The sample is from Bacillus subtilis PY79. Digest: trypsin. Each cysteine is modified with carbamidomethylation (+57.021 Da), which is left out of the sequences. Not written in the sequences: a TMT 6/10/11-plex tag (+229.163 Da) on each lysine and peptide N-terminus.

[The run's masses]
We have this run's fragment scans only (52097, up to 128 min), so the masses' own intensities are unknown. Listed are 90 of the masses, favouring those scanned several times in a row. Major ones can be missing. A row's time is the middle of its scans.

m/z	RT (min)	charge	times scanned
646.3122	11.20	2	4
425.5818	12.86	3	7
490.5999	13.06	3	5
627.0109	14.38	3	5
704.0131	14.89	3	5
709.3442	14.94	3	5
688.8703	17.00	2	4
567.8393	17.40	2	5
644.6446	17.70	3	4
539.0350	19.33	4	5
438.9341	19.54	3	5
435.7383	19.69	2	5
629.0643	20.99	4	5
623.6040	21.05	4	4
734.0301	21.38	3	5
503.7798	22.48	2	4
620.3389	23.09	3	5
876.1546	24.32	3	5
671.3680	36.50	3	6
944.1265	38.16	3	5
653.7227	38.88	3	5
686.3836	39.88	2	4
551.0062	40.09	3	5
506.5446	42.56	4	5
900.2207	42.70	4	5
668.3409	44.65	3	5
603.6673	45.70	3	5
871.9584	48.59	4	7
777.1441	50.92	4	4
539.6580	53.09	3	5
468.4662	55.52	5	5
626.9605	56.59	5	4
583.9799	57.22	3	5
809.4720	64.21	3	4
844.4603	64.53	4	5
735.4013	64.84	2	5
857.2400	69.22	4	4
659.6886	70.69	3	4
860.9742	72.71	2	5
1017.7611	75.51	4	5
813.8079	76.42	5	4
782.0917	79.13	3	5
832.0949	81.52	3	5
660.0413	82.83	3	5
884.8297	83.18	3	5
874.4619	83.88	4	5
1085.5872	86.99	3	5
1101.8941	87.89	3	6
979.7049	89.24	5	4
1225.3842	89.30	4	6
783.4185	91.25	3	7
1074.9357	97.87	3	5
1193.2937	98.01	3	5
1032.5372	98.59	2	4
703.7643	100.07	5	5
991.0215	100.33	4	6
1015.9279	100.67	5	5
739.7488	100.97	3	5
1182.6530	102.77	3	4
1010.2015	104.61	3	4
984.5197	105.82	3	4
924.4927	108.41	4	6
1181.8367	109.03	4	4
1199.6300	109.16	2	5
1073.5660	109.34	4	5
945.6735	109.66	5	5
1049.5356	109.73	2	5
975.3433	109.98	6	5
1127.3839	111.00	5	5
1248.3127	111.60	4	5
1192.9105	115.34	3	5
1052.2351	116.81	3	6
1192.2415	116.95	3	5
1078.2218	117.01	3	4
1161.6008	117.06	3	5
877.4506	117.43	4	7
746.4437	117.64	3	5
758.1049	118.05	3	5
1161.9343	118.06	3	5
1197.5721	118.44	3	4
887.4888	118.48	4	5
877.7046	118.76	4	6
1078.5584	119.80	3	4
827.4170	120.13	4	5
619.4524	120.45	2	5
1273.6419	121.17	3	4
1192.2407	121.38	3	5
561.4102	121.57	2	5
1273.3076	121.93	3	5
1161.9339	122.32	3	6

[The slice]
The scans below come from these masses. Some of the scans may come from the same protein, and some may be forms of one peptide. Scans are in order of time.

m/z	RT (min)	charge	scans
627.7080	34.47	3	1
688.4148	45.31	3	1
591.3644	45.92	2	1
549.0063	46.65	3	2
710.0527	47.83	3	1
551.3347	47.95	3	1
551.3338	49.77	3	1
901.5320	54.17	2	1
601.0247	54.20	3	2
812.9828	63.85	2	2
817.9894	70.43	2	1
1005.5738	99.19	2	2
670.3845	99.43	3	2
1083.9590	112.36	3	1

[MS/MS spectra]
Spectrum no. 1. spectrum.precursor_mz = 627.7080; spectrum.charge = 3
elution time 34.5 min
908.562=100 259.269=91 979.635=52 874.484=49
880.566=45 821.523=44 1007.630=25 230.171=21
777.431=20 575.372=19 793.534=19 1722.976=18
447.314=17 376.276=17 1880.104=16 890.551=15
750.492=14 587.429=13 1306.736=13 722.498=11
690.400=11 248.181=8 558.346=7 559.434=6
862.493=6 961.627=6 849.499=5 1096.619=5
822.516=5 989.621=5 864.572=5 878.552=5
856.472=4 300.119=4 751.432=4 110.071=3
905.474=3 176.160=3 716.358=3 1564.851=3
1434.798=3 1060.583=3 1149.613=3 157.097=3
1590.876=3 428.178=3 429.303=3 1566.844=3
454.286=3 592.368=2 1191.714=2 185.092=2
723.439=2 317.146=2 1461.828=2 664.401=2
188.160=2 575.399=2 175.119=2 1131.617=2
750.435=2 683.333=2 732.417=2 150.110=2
Sequence: KYASVPSDQAK (prob. 99%)
Protein: Acetyl-coenzyme A carboxylase carboxyl transferase subunit beta (accD, C0SP93)
Fragment annotation:
- b4, 908.562
- a5, 979.635
- y6, 874.484
- a4, 880.566
- b3, 821.523
- b5, 1007.630
- whole tag, 230.171
- y5, 777.431
- y3, 575.372
- a3, 793.534
- y2, 447.314
- y1, 376.276
- b4-H2O, 890.551
- b2, 750.492
- b1, 587.429
- b8, 1306.736
- a2, 722.498
- y4, 690.400
- y3-NH3, 558.346
- a1, 559.434
- b5-H2O, 989.621
- y6-H2O, 856.472
- int(PSD), 300.119
- b9, 1434.798
- y8, 1060.583
- int(PS-CO), 157.097
- int(PSDQ), 428.178
- y2-H2O, 429.303
- b7, 1191.714
- int(PS), 185.092
- y9, 1131.617

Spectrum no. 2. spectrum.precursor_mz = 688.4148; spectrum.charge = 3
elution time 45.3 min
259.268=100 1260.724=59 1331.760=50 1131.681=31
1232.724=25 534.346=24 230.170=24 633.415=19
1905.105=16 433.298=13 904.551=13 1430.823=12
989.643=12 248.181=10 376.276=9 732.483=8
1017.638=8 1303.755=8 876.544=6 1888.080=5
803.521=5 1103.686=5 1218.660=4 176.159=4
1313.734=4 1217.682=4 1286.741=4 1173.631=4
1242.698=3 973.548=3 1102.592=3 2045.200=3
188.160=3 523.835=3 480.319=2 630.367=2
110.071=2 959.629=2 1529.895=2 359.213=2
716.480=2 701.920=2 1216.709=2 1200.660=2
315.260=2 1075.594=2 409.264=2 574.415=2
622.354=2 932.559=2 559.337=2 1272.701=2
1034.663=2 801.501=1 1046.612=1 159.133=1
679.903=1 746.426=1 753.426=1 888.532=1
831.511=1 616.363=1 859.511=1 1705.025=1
Sequence: EKTSLNEAVVTGK (prob. 99%)
Protein: Acetyl-coenzyme A carboxylase carboxyl transferase subunit beta (accD, C0SP93)
Fragment annotation:
- b7, 1260.724
- b8, 1331.760
- b6, 1131.681
- a7, 1232.724
- y3, 534.346
- whole tag, 230.170
- y4, 633.415
- y2, 433.298
- b4, 904.551
- b9, 1430.823
- a5, 989.643
- y1, 376.276
- y5, 732.483
- b5, 1017.638
- y6, 803.521
- a6, 1103.686
- b10, 1529.895
- b1, 359.213
- b3^2, 409.264
- b7-NH3^2, 622.354
- y7, 932.559
- y8, 1046.612
- y12, 1705.025

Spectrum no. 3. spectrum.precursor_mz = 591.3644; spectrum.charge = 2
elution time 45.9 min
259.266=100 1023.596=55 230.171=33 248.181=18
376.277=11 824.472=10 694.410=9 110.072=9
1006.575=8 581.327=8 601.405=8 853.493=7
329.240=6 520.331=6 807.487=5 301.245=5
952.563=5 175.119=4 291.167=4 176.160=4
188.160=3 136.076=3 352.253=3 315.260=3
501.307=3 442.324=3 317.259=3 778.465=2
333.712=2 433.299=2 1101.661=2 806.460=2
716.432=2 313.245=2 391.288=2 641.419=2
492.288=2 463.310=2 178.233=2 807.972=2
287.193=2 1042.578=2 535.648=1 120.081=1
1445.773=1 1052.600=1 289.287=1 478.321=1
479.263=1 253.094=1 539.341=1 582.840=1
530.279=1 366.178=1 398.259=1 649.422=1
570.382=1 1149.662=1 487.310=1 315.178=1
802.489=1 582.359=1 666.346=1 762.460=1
Sequence: VHDLLLSR (prob. 99%)
Protein: Uncharacterized protein YaaN (yaaN, P37535)
Fragment annotation:
- whole tag, 230.171
- b4, 694.410
- H immonium, 110.072
- b3, 581.327
- y5, 601.405
- y7, 853.493
- b1, 329.240
- a1, 301.245
- y1, 175.119
- y6, 716.432
- prec-H2O^2, 582.359

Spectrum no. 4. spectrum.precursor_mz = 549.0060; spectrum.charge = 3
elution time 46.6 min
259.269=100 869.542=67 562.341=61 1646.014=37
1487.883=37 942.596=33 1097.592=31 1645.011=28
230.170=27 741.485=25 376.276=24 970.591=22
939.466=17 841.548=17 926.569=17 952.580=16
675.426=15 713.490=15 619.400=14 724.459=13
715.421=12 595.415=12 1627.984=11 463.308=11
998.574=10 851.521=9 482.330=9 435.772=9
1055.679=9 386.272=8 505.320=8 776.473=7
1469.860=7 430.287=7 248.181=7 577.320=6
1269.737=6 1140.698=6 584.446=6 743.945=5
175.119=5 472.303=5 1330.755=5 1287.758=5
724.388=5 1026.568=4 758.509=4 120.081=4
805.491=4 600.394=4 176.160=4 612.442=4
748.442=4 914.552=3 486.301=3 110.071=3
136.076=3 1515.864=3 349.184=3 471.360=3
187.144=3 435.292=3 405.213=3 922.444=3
Sequence: RIIEQTIGEK (prob. 99%)
Protein: Acetyl-coenzyme A carboxylase carboxyl transferase subunit beta (accD, C0SP93)
Fragment annotation:
- b5, 869.542
- y3, 562.341
- prec iso1, 1646.014
- a6, 942.596
- prec, 1645.011
- whole tag, 230.170
- b4, 741.485
- y1, 376.276
- b6, 970.591
- a5, 841.548
- b6-H2O, 952.580
- y4, 675.426
- a4, 713.490
- b4-NH3, 724.459
- b3-NH3, 595.415
- b2-NH3, 482.330
- b1, 386.272
- y2, 505.320
- y5, 776.473
- b9, 1269.737
- b8, 1140.698
- a3, 584.446
- b3, 612.442
- a2, 471.360

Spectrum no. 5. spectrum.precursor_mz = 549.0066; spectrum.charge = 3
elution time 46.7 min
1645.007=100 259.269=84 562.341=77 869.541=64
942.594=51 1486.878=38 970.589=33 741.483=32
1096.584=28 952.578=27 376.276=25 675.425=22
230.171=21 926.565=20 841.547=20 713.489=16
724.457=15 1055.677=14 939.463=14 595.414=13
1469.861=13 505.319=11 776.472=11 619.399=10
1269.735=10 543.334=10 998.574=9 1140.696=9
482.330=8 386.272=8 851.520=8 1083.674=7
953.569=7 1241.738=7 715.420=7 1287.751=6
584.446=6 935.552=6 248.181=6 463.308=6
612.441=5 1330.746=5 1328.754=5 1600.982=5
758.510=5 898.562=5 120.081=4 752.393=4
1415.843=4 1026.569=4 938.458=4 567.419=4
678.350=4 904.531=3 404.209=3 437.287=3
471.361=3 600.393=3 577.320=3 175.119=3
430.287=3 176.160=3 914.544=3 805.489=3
Same precursor as scan 4 and at about the same time. The peaks in common include scan 4's b6, b8, b9, y1, y2, y3, y4 and y5.
Sequence: RIIEQTIGEK (prob. 99%)
Protein: Acetyl-coenzyme A carboxylase carboxyl transferase subunit beta (accD, C0SP93)
Fragment annotation:
- prec, 1645.007
- y3, 562.341
- b5, 869.541
- a6, 942.594
- b6, 970.589
- b4, 741.483
- b6-H2O, 952.578
- y1, 376.276
- y4, 675.425
- whole tag, 230.171
- a5, 841.547
- a4, 713.489
- b4-NH3, 724.457
- a7, 1055.677
- b3-NH3, 595.414
- y2, 505.319
- y5, 776.472
- b9, 1269.735
- prec-NH3^3, 543.334
- b8, 1140.696
- b2-NH3, 482.330
- b1, 386.272
- b7, 1083.674
- b6-NH3, 953.569
- y9-H2O, 1241.738
- a3, 584.446
- b3, 612.441
- y6, 904.531
- a2, 471.361

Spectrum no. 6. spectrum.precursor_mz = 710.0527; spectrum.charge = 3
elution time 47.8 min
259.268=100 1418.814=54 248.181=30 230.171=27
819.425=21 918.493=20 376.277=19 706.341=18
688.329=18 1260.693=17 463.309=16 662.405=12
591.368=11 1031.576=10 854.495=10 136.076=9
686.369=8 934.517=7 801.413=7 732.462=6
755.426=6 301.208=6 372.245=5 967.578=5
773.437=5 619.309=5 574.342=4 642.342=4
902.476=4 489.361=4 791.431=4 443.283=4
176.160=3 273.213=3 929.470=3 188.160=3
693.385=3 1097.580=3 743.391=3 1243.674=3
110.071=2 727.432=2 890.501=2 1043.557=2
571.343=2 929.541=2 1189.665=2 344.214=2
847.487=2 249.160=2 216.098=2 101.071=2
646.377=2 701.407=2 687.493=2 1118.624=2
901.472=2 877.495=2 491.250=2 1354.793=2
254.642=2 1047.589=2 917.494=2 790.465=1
Sequence: NM(ox)QSIVLYGSQAQSK (prob. 99%)
Protein: Uncharacterized protein YaaN (yaaN, P37535)
Fragment annotation:
- whole tag, 230.171
- b5, 819.425
- b6, 918.493
- y1, 376.277
- b4, 706.341
- b4-H2O, 688.329
- y2, 463.309
- y4, 662.405
- y3, 591.368
- b7, 1031.576
- b6-CH4SO, 854.495
- Y immonium, 136.076
- y7, 934.517
- b5-H2O, 801.413
- y12^2, 755.426
- b7-CH4SO, 967.578
- y5-NH3, 773.437
- b3, 619.309
- y3-NH3, 574.342
- b4-CH4SO, 642.342
- a5, 791.431
- y8, 1097.580
- a6, 890.501
- b1, 344.214
- Q immonium, 101.071
- b6-NH3, 901.472
- y6, 877.495
- b2, 491.250
- y7-NH3, 917.494
- y5, 790.465

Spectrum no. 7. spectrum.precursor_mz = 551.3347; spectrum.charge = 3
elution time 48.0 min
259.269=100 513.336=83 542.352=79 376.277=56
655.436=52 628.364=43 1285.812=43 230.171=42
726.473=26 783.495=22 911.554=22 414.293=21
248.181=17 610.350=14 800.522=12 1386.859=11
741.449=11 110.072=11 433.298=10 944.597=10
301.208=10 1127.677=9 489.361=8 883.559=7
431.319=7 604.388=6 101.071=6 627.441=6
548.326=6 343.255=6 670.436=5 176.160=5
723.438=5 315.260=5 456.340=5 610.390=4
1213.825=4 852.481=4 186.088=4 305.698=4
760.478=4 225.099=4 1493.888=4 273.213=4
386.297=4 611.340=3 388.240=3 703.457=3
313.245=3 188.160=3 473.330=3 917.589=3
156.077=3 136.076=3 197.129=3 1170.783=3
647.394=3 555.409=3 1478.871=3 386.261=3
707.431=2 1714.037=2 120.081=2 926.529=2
Sequence: AIQLAGQIDHK (prob. 99%)
Protein: Uncharacterized protein YaaN (yaaN, P37535)
Fragment annotation:
- y2, 513.336
- b3, 542.352
- y1, 376.277
- b4, 655.436
- y3, 628.364
- whole tag, 230.171
- b5, 726.473
- b6, 783.495
- b7, 911.554
- b2, 414.293
- y3-H2O, 610.350
- y4, 741.449
- H immonium, 110.072
- b1, 301.208
- a7, 883.559
- Q immonium, 101.071
- a4, 627.441
- y4-H2O, 723.438
- y5-NH3, 852.481
- int(GQ), 186.088
- a1, 273.213
- a2, 386.297
- y3-NH3, 611.340
- y6, 926.529

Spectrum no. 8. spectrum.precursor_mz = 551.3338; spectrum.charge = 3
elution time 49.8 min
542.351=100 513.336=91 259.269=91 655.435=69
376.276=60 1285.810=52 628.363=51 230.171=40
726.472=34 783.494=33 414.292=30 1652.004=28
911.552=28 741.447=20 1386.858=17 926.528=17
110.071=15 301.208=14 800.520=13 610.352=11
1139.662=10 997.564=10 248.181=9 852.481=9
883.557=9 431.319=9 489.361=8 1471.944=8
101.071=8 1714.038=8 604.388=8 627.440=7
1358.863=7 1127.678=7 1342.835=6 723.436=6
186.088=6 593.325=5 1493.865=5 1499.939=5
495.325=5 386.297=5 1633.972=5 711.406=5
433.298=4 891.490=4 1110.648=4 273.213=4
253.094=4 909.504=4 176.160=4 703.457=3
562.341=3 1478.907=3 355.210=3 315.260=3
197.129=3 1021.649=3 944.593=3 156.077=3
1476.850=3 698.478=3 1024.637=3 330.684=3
The same precursor as scan 7, but 2 min later. Recurring here: scan 7's b5, b6, b7, y1, y2, y3, y4 and y6.
Sequence: AIQLAGQIDHK (prob. 99%)
Protein: Uncharacterized protein YaaN (yaaN, P37535)
Fragment annotation:
- b3, 542.351
- y2, 513.336
- b4, 655.435
- y1, 376.276
- y3, 628.363
- whole tag, 230.171
- b5, 726.472
- b6, 783.494
- b2, 414.292
- b7, 911.552
- y4, 741.447
- y6, 926.528
- H immonium, 110.071
- b1, 301.208
- y3-H2O, 610.352
- b9, 1139.662
- y7, 997.564
- y5-NH3, 852.481
- a7, 883.557
- Q immonium, 101.071
- a4, 627.440
- y4-H2O, 723.436
- int(GQ), 186.088
- y2-H2O, 495.325
- a2, 386.297
- y8, 1110.648
- a1, 273.213
- int(DH), 253.094
- y6-NH3, 909.504
- a5, 698.478
- b8, 1024.637
Likely interfering peptide: KKPEDTIVDIK/4 at m/z 551.35, with y2 489.361, y3 604.388, y4 703.457, b5 1285.810, b6 1386.858, b7 1499.939, b9 1714.038

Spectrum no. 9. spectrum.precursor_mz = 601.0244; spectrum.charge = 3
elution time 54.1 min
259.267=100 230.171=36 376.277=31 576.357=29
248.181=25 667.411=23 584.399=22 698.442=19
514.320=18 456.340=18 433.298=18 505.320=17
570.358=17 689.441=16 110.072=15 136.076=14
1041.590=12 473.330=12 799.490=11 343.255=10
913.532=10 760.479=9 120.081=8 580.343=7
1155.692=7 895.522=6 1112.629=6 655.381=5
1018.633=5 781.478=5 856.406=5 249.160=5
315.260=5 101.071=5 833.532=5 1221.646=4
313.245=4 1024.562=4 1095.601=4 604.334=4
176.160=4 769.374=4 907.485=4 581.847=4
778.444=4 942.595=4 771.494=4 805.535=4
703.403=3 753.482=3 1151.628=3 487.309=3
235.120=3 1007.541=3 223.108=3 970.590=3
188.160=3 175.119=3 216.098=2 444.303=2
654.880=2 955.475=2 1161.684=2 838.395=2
Sequence: LIQNTNQALAEK (prob. 99%)
Protein: Uncharacterized protein YaaN (yaaN, P37535)
Fragment annotation:
- whole tag, 230.171
- y1, 376.277
- y3, 576.357
- b3, 584.399
- b4, 698.442
- b2, 456.340
- y2, 505.320
- y4, 689.441
- b7, 1041.590
- b5, 799.490
- b1, 343.255
- b6, 913.532
- y5, 760.479
- b6-H2O, 895.522
- b8, 1112.629
- b5-H2O, 781.478
- a1, 315.260
- Q immonium, 101.071
- b7-NH3, 1024.562
- b8-NH3, 1095.601
- a5, 771.494
- y2-H2O, 487.309

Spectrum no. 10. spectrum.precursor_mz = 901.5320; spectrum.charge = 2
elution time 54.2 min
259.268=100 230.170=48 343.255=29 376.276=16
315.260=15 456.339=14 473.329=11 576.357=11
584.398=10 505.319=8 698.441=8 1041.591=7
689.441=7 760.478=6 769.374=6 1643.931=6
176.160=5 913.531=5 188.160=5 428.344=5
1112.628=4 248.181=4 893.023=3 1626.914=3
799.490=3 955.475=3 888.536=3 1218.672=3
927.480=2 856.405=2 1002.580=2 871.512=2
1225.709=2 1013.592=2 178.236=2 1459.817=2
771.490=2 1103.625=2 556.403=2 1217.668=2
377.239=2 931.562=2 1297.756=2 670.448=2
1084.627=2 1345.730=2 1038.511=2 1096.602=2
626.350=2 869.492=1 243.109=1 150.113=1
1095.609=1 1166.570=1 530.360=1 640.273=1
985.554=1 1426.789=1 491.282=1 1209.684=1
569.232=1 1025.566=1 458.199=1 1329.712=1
Sequence: LIQNTNQALAEK selected as M+1 (prob. 99%)
Protein: Uncharacterized protein YaaN (yaaN, P37535)
Fragment annotation:
- whole tag, 230.170
- b1, 343.255
- y1, 376.276
- a1, 315.260
- b2, 456.339
- y3, 576.357
- b3, 584.398
- y2, 505.319
- b4, 698.441
- b7, 1041.591
- y4, 689.441
- y5, 760.478
- b6, 913.531
- a2, 428.344
- b8, 1112.628
- b5, 799.490
- y6, 888.536
- y9 iso1, 1218.672
- y7, 1002.580
- y6-NH3, 871.512
- b9, 1225.709
- a7, 1013.592
- a5, 771.490
- y8, 1103.625
- a3, 556.403
- y9, 1217.668
- a4, 670.448
- a8, 1084.627
- y10, 1345.730
- b8-NH3 iso1, 1096.602
- int(QN), 243.109
- b8-NH3, 1095.609
- y7-NH3, 985.554
- int(QNTN), 458.199

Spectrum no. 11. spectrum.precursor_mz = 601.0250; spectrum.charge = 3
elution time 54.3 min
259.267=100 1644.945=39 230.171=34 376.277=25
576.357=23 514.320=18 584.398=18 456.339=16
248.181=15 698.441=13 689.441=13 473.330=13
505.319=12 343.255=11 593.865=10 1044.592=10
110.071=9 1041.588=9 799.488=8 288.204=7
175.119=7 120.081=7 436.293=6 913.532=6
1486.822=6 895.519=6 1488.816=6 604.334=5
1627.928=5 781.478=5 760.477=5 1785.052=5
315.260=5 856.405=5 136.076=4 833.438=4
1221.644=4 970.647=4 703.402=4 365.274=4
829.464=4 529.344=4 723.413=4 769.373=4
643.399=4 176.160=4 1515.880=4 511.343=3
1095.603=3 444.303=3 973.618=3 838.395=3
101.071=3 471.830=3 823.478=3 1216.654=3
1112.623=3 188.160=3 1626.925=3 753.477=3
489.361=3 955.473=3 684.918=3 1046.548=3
Same precursor as scan 9 and at about the same time. The peaks in common include that scan's b6, b7, b8, y1, y2, y3, y4 and y5.
Sequence: LIQNTNQALAEK (prob. 99%)
Protein: Uncharacterized protein YaaN (yaaN, P37535)
Fragment annotation:
- whole tag, 230.171
- y1, 376.277
- y3, 576.357
- b3, 584.398
- b2, 456.339
- b4, 698.441
- y4, 689.441
- y2, 505.319
- b1, 343.255
- b7, 1041.588
- b5, 799.488
- b6, 913.532
- b6-H2O, 895.519
- b5-H2O, 781.478
- y5, 760.477
- a1, 315.260
- b8-NH3, 1095.603
- Q immonium, 101.071
- b8, 1112.623

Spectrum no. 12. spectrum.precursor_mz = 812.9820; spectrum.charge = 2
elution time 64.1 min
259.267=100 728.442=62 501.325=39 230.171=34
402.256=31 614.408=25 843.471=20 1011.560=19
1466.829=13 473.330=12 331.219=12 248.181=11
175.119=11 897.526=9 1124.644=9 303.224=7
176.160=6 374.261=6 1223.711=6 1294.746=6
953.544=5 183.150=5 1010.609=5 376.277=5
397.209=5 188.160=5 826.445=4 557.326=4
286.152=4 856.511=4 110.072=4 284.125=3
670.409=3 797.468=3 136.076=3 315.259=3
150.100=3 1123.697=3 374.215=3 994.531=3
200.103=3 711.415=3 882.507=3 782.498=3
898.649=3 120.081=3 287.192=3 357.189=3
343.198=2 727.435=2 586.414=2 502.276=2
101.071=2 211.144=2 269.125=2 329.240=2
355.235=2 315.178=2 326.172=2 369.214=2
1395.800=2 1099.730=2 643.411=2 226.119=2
Sequence: no confident match

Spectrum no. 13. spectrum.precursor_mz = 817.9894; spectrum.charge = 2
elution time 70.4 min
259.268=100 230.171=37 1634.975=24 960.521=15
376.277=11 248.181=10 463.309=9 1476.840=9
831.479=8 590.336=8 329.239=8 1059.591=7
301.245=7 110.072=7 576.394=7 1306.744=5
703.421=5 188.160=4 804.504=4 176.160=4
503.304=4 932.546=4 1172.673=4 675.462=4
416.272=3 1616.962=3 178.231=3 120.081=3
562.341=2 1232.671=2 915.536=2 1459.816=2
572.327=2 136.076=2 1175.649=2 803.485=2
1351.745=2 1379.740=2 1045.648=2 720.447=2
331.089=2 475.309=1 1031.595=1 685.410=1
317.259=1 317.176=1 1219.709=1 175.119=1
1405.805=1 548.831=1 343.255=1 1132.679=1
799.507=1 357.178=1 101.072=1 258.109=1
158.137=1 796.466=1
Sequence: VSSSLQEVLSK (prob. 99%)
Protein: Uncharacterized protein YaaN (yaaN, P37535)
Fragment annotation:
- whole tag, 230.171
- prec, 1634.975
- b7, 960.521
- y1, 376.277
- y2, 463.309
- b6, 831.479
- b4, 590.336
- b1, 329.239
- b8, 1059.591
- a1, 301.245
- y3, 576.394
- y10, 1306.744
- b5, 703.421
- y5, 804.504
- b3, 503.304
- b9, 1172.673
- y4, 675.462
- b2, 416.272
- a4, 562.341
- y6-NH3, 915.536
- b4-H2O, 572.327
- a6, 803.485
- y7, 1045.648
- a3, 475.309
- a8, 1031.595
- b5-H2O, 685.410
- y9, 1219.709
- y8, 1132.679
- int(QEV), 357.178
- Q immonium, 101.072

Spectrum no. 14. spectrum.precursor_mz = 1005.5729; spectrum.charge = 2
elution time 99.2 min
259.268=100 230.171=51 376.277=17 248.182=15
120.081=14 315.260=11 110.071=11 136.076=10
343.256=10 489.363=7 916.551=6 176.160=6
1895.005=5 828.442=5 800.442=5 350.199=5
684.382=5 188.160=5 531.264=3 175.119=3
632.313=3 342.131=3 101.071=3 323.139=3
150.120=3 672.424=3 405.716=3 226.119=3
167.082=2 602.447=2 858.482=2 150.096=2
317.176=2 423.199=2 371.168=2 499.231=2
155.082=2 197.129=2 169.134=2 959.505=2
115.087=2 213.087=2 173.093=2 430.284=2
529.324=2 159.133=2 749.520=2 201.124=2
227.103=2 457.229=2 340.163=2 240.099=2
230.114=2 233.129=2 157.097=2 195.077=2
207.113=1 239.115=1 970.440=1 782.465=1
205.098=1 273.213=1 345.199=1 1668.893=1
Sequence: LPEDFQTAEFLLK selected as M+1 (prob. 90%)
Protein: Acetyl-coenzyme A carboxylase carboxyl transferase subunit beta (accD, C0SP93)
Fragment annotation:
- whole tag, 230.171
- y1, 376.277
- F immonium, 120.081
- a1, 315.260
- b1, 343.256
- y2, 489.363
- b4, 684.382
- Q immonium, 101.071
- y3, 602.447
- b6, 959.505
- y4, 749.520

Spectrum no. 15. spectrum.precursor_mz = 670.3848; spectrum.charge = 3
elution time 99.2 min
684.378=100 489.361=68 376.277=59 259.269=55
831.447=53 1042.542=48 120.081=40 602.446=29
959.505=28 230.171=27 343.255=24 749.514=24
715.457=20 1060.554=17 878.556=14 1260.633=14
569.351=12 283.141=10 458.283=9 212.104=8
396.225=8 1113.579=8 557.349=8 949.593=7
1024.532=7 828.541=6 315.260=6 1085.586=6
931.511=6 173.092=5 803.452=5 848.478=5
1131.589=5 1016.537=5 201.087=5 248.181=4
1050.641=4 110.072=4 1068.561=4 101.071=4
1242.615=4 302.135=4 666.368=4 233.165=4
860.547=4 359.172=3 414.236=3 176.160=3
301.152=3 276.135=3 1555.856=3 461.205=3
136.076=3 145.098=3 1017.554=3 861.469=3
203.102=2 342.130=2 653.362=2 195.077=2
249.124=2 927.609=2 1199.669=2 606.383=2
Sequence: LPEDFQTAEFLLK (prob. 99%)
Protein: Acetyl-coenzyme A carboxylase carboxyl transferase subunit beta (accD, C0SP93)
Fragment annotation:
- b4, 684.378
- y2, 489.361
- y1, 376.277
- b5, 831.447
- b7-H2O, 1042.542
- F immonium, 120.081
- y3, 602.446
- b6, 959.505
- whole tag, 230.171
- b1, 343.255
- y4, 749.514
- b7, 1060.554
- y5, 878.556
- b9, 1260.633
- b3, 569.351
- int(QTA-H2O), 283.141
- b8-H2O, 1113.579
- y6, 949.593
- a1, 315.260
- a6, 931.511
- int(TA), 173.092
- a5, 803.452
- b8, 1131.589
- int(AE), 201.087
- y7, 1050.641
- Q immonium, 101.071
- b9-H2O, 1242.615
- int(TAE), 302.135
- b4-H2O, 666.368
- y5-H2O, 860.547
- int(QTA), 301.152
- int(FQ), 276.135
- int(TA-CO), 145.098
- int(PED), 342.130

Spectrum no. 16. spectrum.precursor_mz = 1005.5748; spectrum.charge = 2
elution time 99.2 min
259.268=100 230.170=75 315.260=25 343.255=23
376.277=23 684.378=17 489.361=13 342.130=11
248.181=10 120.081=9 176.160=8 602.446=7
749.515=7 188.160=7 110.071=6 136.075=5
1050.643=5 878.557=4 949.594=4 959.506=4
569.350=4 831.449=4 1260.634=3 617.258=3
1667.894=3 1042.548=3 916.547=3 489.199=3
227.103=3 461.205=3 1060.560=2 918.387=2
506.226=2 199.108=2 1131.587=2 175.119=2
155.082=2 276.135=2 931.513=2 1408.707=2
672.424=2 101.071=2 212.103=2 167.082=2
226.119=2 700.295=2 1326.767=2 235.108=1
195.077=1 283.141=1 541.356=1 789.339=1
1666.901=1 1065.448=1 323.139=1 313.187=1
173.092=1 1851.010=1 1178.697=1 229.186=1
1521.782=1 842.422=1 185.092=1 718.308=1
Sequence: LPEDFQTAEFLLK selected as M+1 (prob. 99%)
Protein: Acetyl-coenzyme A carboxylase carboxyl transferase subunit beta (accD, C0SP93)
Fragment annotation:
- whole tag, 230.170
- a1, 315.260
- b1, 343.255
- y1, 376.277
- b4, 684.378
- y2, 489.361
- int(PED), 342.130
- F immonium, 120.081
- y3, 602.446
- y4, 749.515
- y7, 1050.643
- y5, 878.557
- y6, 949.594
- b6, 959.506
- b3, 569.350
- b5, 831.449
- b9, 1260.634
- int(PEDFQ), 617.258
- y12 iso1, 1667.894
- b7-H2O, 1042.548
- int(PEDF), 489.199
- b7, 1060.560
- b8, 1131.587
- a6, 931.513
- Q immonium, 101.071
- a3, 541.356
- y12, 1666.901
- y8, 1178.697
- int(PEDFQT), 718.308

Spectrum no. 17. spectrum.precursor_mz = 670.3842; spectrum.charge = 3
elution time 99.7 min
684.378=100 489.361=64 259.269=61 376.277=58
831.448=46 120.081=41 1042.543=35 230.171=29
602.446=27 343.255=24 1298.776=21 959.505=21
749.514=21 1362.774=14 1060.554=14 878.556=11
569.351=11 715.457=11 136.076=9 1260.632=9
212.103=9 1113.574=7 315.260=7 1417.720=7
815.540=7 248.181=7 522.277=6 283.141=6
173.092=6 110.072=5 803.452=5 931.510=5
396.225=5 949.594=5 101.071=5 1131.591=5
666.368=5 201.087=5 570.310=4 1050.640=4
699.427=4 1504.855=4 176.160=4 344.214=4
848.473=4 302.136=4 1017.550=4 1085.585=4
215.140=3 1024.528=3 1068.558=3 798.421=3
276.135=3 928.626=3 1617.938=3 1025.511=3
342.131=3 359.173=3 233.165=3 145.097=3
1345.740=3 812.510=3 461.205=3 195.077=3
The same precursor as scan 15. Recurring here: scan 15's b9, y1, y2, y3, y4, y5, y6 and y7.
Sequence: LPEDFQTAEFLLK (prob. 99%)
Protein: Acetyl-coenzyme A carboxylase carboxyl transferase subunit beta (accD, C0SP93)
Fragment annotation:
- b4, 684.378
- y2, 489.361
- y1, 376.277
- b5, 831.448
- F immonium, 120.081
- b7-H2O, 1042.543
- whole tag, 230.171
- y3, 602.446
- b1, 343.255
- b6, 959.505
- y4, 749.514
- b7, 1060.554
- y5, 878.556
- b3, 569.351
- b9, 1260.632
- b8-H2O, 1113.574
- a1, 315.260
- int(TA), 173.092
- a5, 803.452
- a6, 931.510
- y6, 949.594
- Q immonium, 101.071
- b8, 1131.591
- b4-H2O, 666.368
- int(AE), 201.087
- y7, 1050.640
- int(TAE), 302.136
- int(FQ), 276.135
- int(PED), 342.131
- int(TA-CO), 145.097

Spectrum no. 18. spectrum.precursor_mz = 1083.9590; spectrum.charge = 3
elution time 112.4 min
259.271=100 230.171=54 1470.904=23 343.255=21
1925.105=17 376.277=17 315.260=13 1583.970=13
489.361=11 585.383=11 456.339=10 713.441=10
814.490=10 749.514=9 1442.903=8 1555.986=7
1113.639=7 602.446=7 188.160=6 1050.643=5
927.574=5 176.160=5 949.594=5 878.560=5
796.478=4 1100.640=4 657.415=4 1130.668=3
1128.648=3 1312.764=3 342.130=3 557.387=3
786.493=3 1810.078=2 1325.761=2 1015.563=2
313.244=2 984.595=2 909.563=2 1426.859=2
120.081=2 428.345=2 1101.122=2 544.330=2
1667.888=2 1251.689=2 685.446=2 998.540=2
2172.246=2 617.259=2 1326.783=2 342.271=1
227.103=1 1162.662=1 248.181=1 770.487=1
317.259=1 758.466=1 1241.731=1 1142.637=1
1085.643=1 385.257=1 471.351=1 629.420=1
Compared with scan 15, this peptide measures about 1240.72 Da heavier. Shared peaks include scan 15's b1, y1, y2, y3, y4, y5, y6 and y7. Moved by the same mass: that scan's b3 to 1810.078 (b12 here), b4 to 1925.105 (b13 here).
Sequence: IIEQTIGEKLPEDFQTAEFLLK (prob. 99%)
Protein: Acetyl-coenzyme A carboxylase carboxyl transferase subunit beta (accD, C0SP93)
Fragment annotation:
- whole tag, 230.171
- b9, 1470.904
- b1, 343.255
- b13, 1925.105
- y1, 376.277
- a1, 315.260
- b10, 1583.970
- y2, 489.361
- b3, 585.383
- b2, 456.339
- b4, 713.441
- b5, 814.490
- y4, 749.514
- a9, 1442.903
- a10, 1555.986
- b8, 1113.639
- y3, 602.446
- y7, 1050.643
- b6, 927.574
- y6, 949.594
- y5, 878.560
- b5-H2O, 796.478
- int(IGEK), 657.415
- int(PED), 342.130
- a3, 557.387
- a5, 786.493
- b12, 1810.078
- y9, 1325.761
- b7, 984.595
- b6-H2O, 909.563
- F immonium, 120.081
- a2, 428.345
- int(GEK), 544.330
- a4, 685.446
- int(PEDFQ), 617.259
- int(PE), 227.103
- b16-NH3^2, 1142.637
- a8, 1085.643
- y2-H2O, 471.351

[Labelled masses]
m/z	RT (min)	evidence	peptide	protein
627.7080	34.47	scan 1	KYASVPSDQAK	accD
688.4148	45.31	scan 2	EKTSLNEAVVTGK	accD
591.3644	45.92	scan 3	VHDLLLSR	yaaN
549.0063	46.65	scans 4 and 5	RIIEQTIGEK	accD
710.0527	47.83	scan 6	NM(ox)QSIVLYGSQAQSK	yaaN
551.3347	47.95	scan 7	AIQLAGQIDHK	yaaN
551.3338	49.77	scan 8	AIQLAGQIDHK	yaaN
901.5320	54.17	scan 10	LIQNTNQALAEK selected as M+1	yaaN
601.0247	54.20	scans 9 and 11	LIQNTNQALAEK	yaaN
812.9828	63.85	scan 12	no label	-
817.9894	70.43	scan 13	VSSSLQEVLSK	yaaN
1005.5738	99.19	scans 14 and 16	LPEDFQTAEFLLK selected as M+1	accD
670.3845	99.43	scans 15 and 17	LPEDFQTAEFLLK	accD
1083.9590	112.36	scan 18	IIEQTIGEKLPEDFQTAEFLLK	accD

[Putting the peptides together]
- Scans 1, 2, 4, 5, 14, 15, 16, 17 and 18: 5 peptides of Acetyl-coenzyme A carboxylase carboxyl transferase subunit beta (accD, C0SP93). These scans cover residues 11-21, 102-114 and 233-255 of its 290 residues.
- Scans 3, 6, 7, 8, 9, 10, 11 and 13: 5 peptides of Uncharacterized protein YaaN (yaaN, P37535). These scans cover residues 51-76, 130-140, 236-243 and 255-266 of its 386 residues.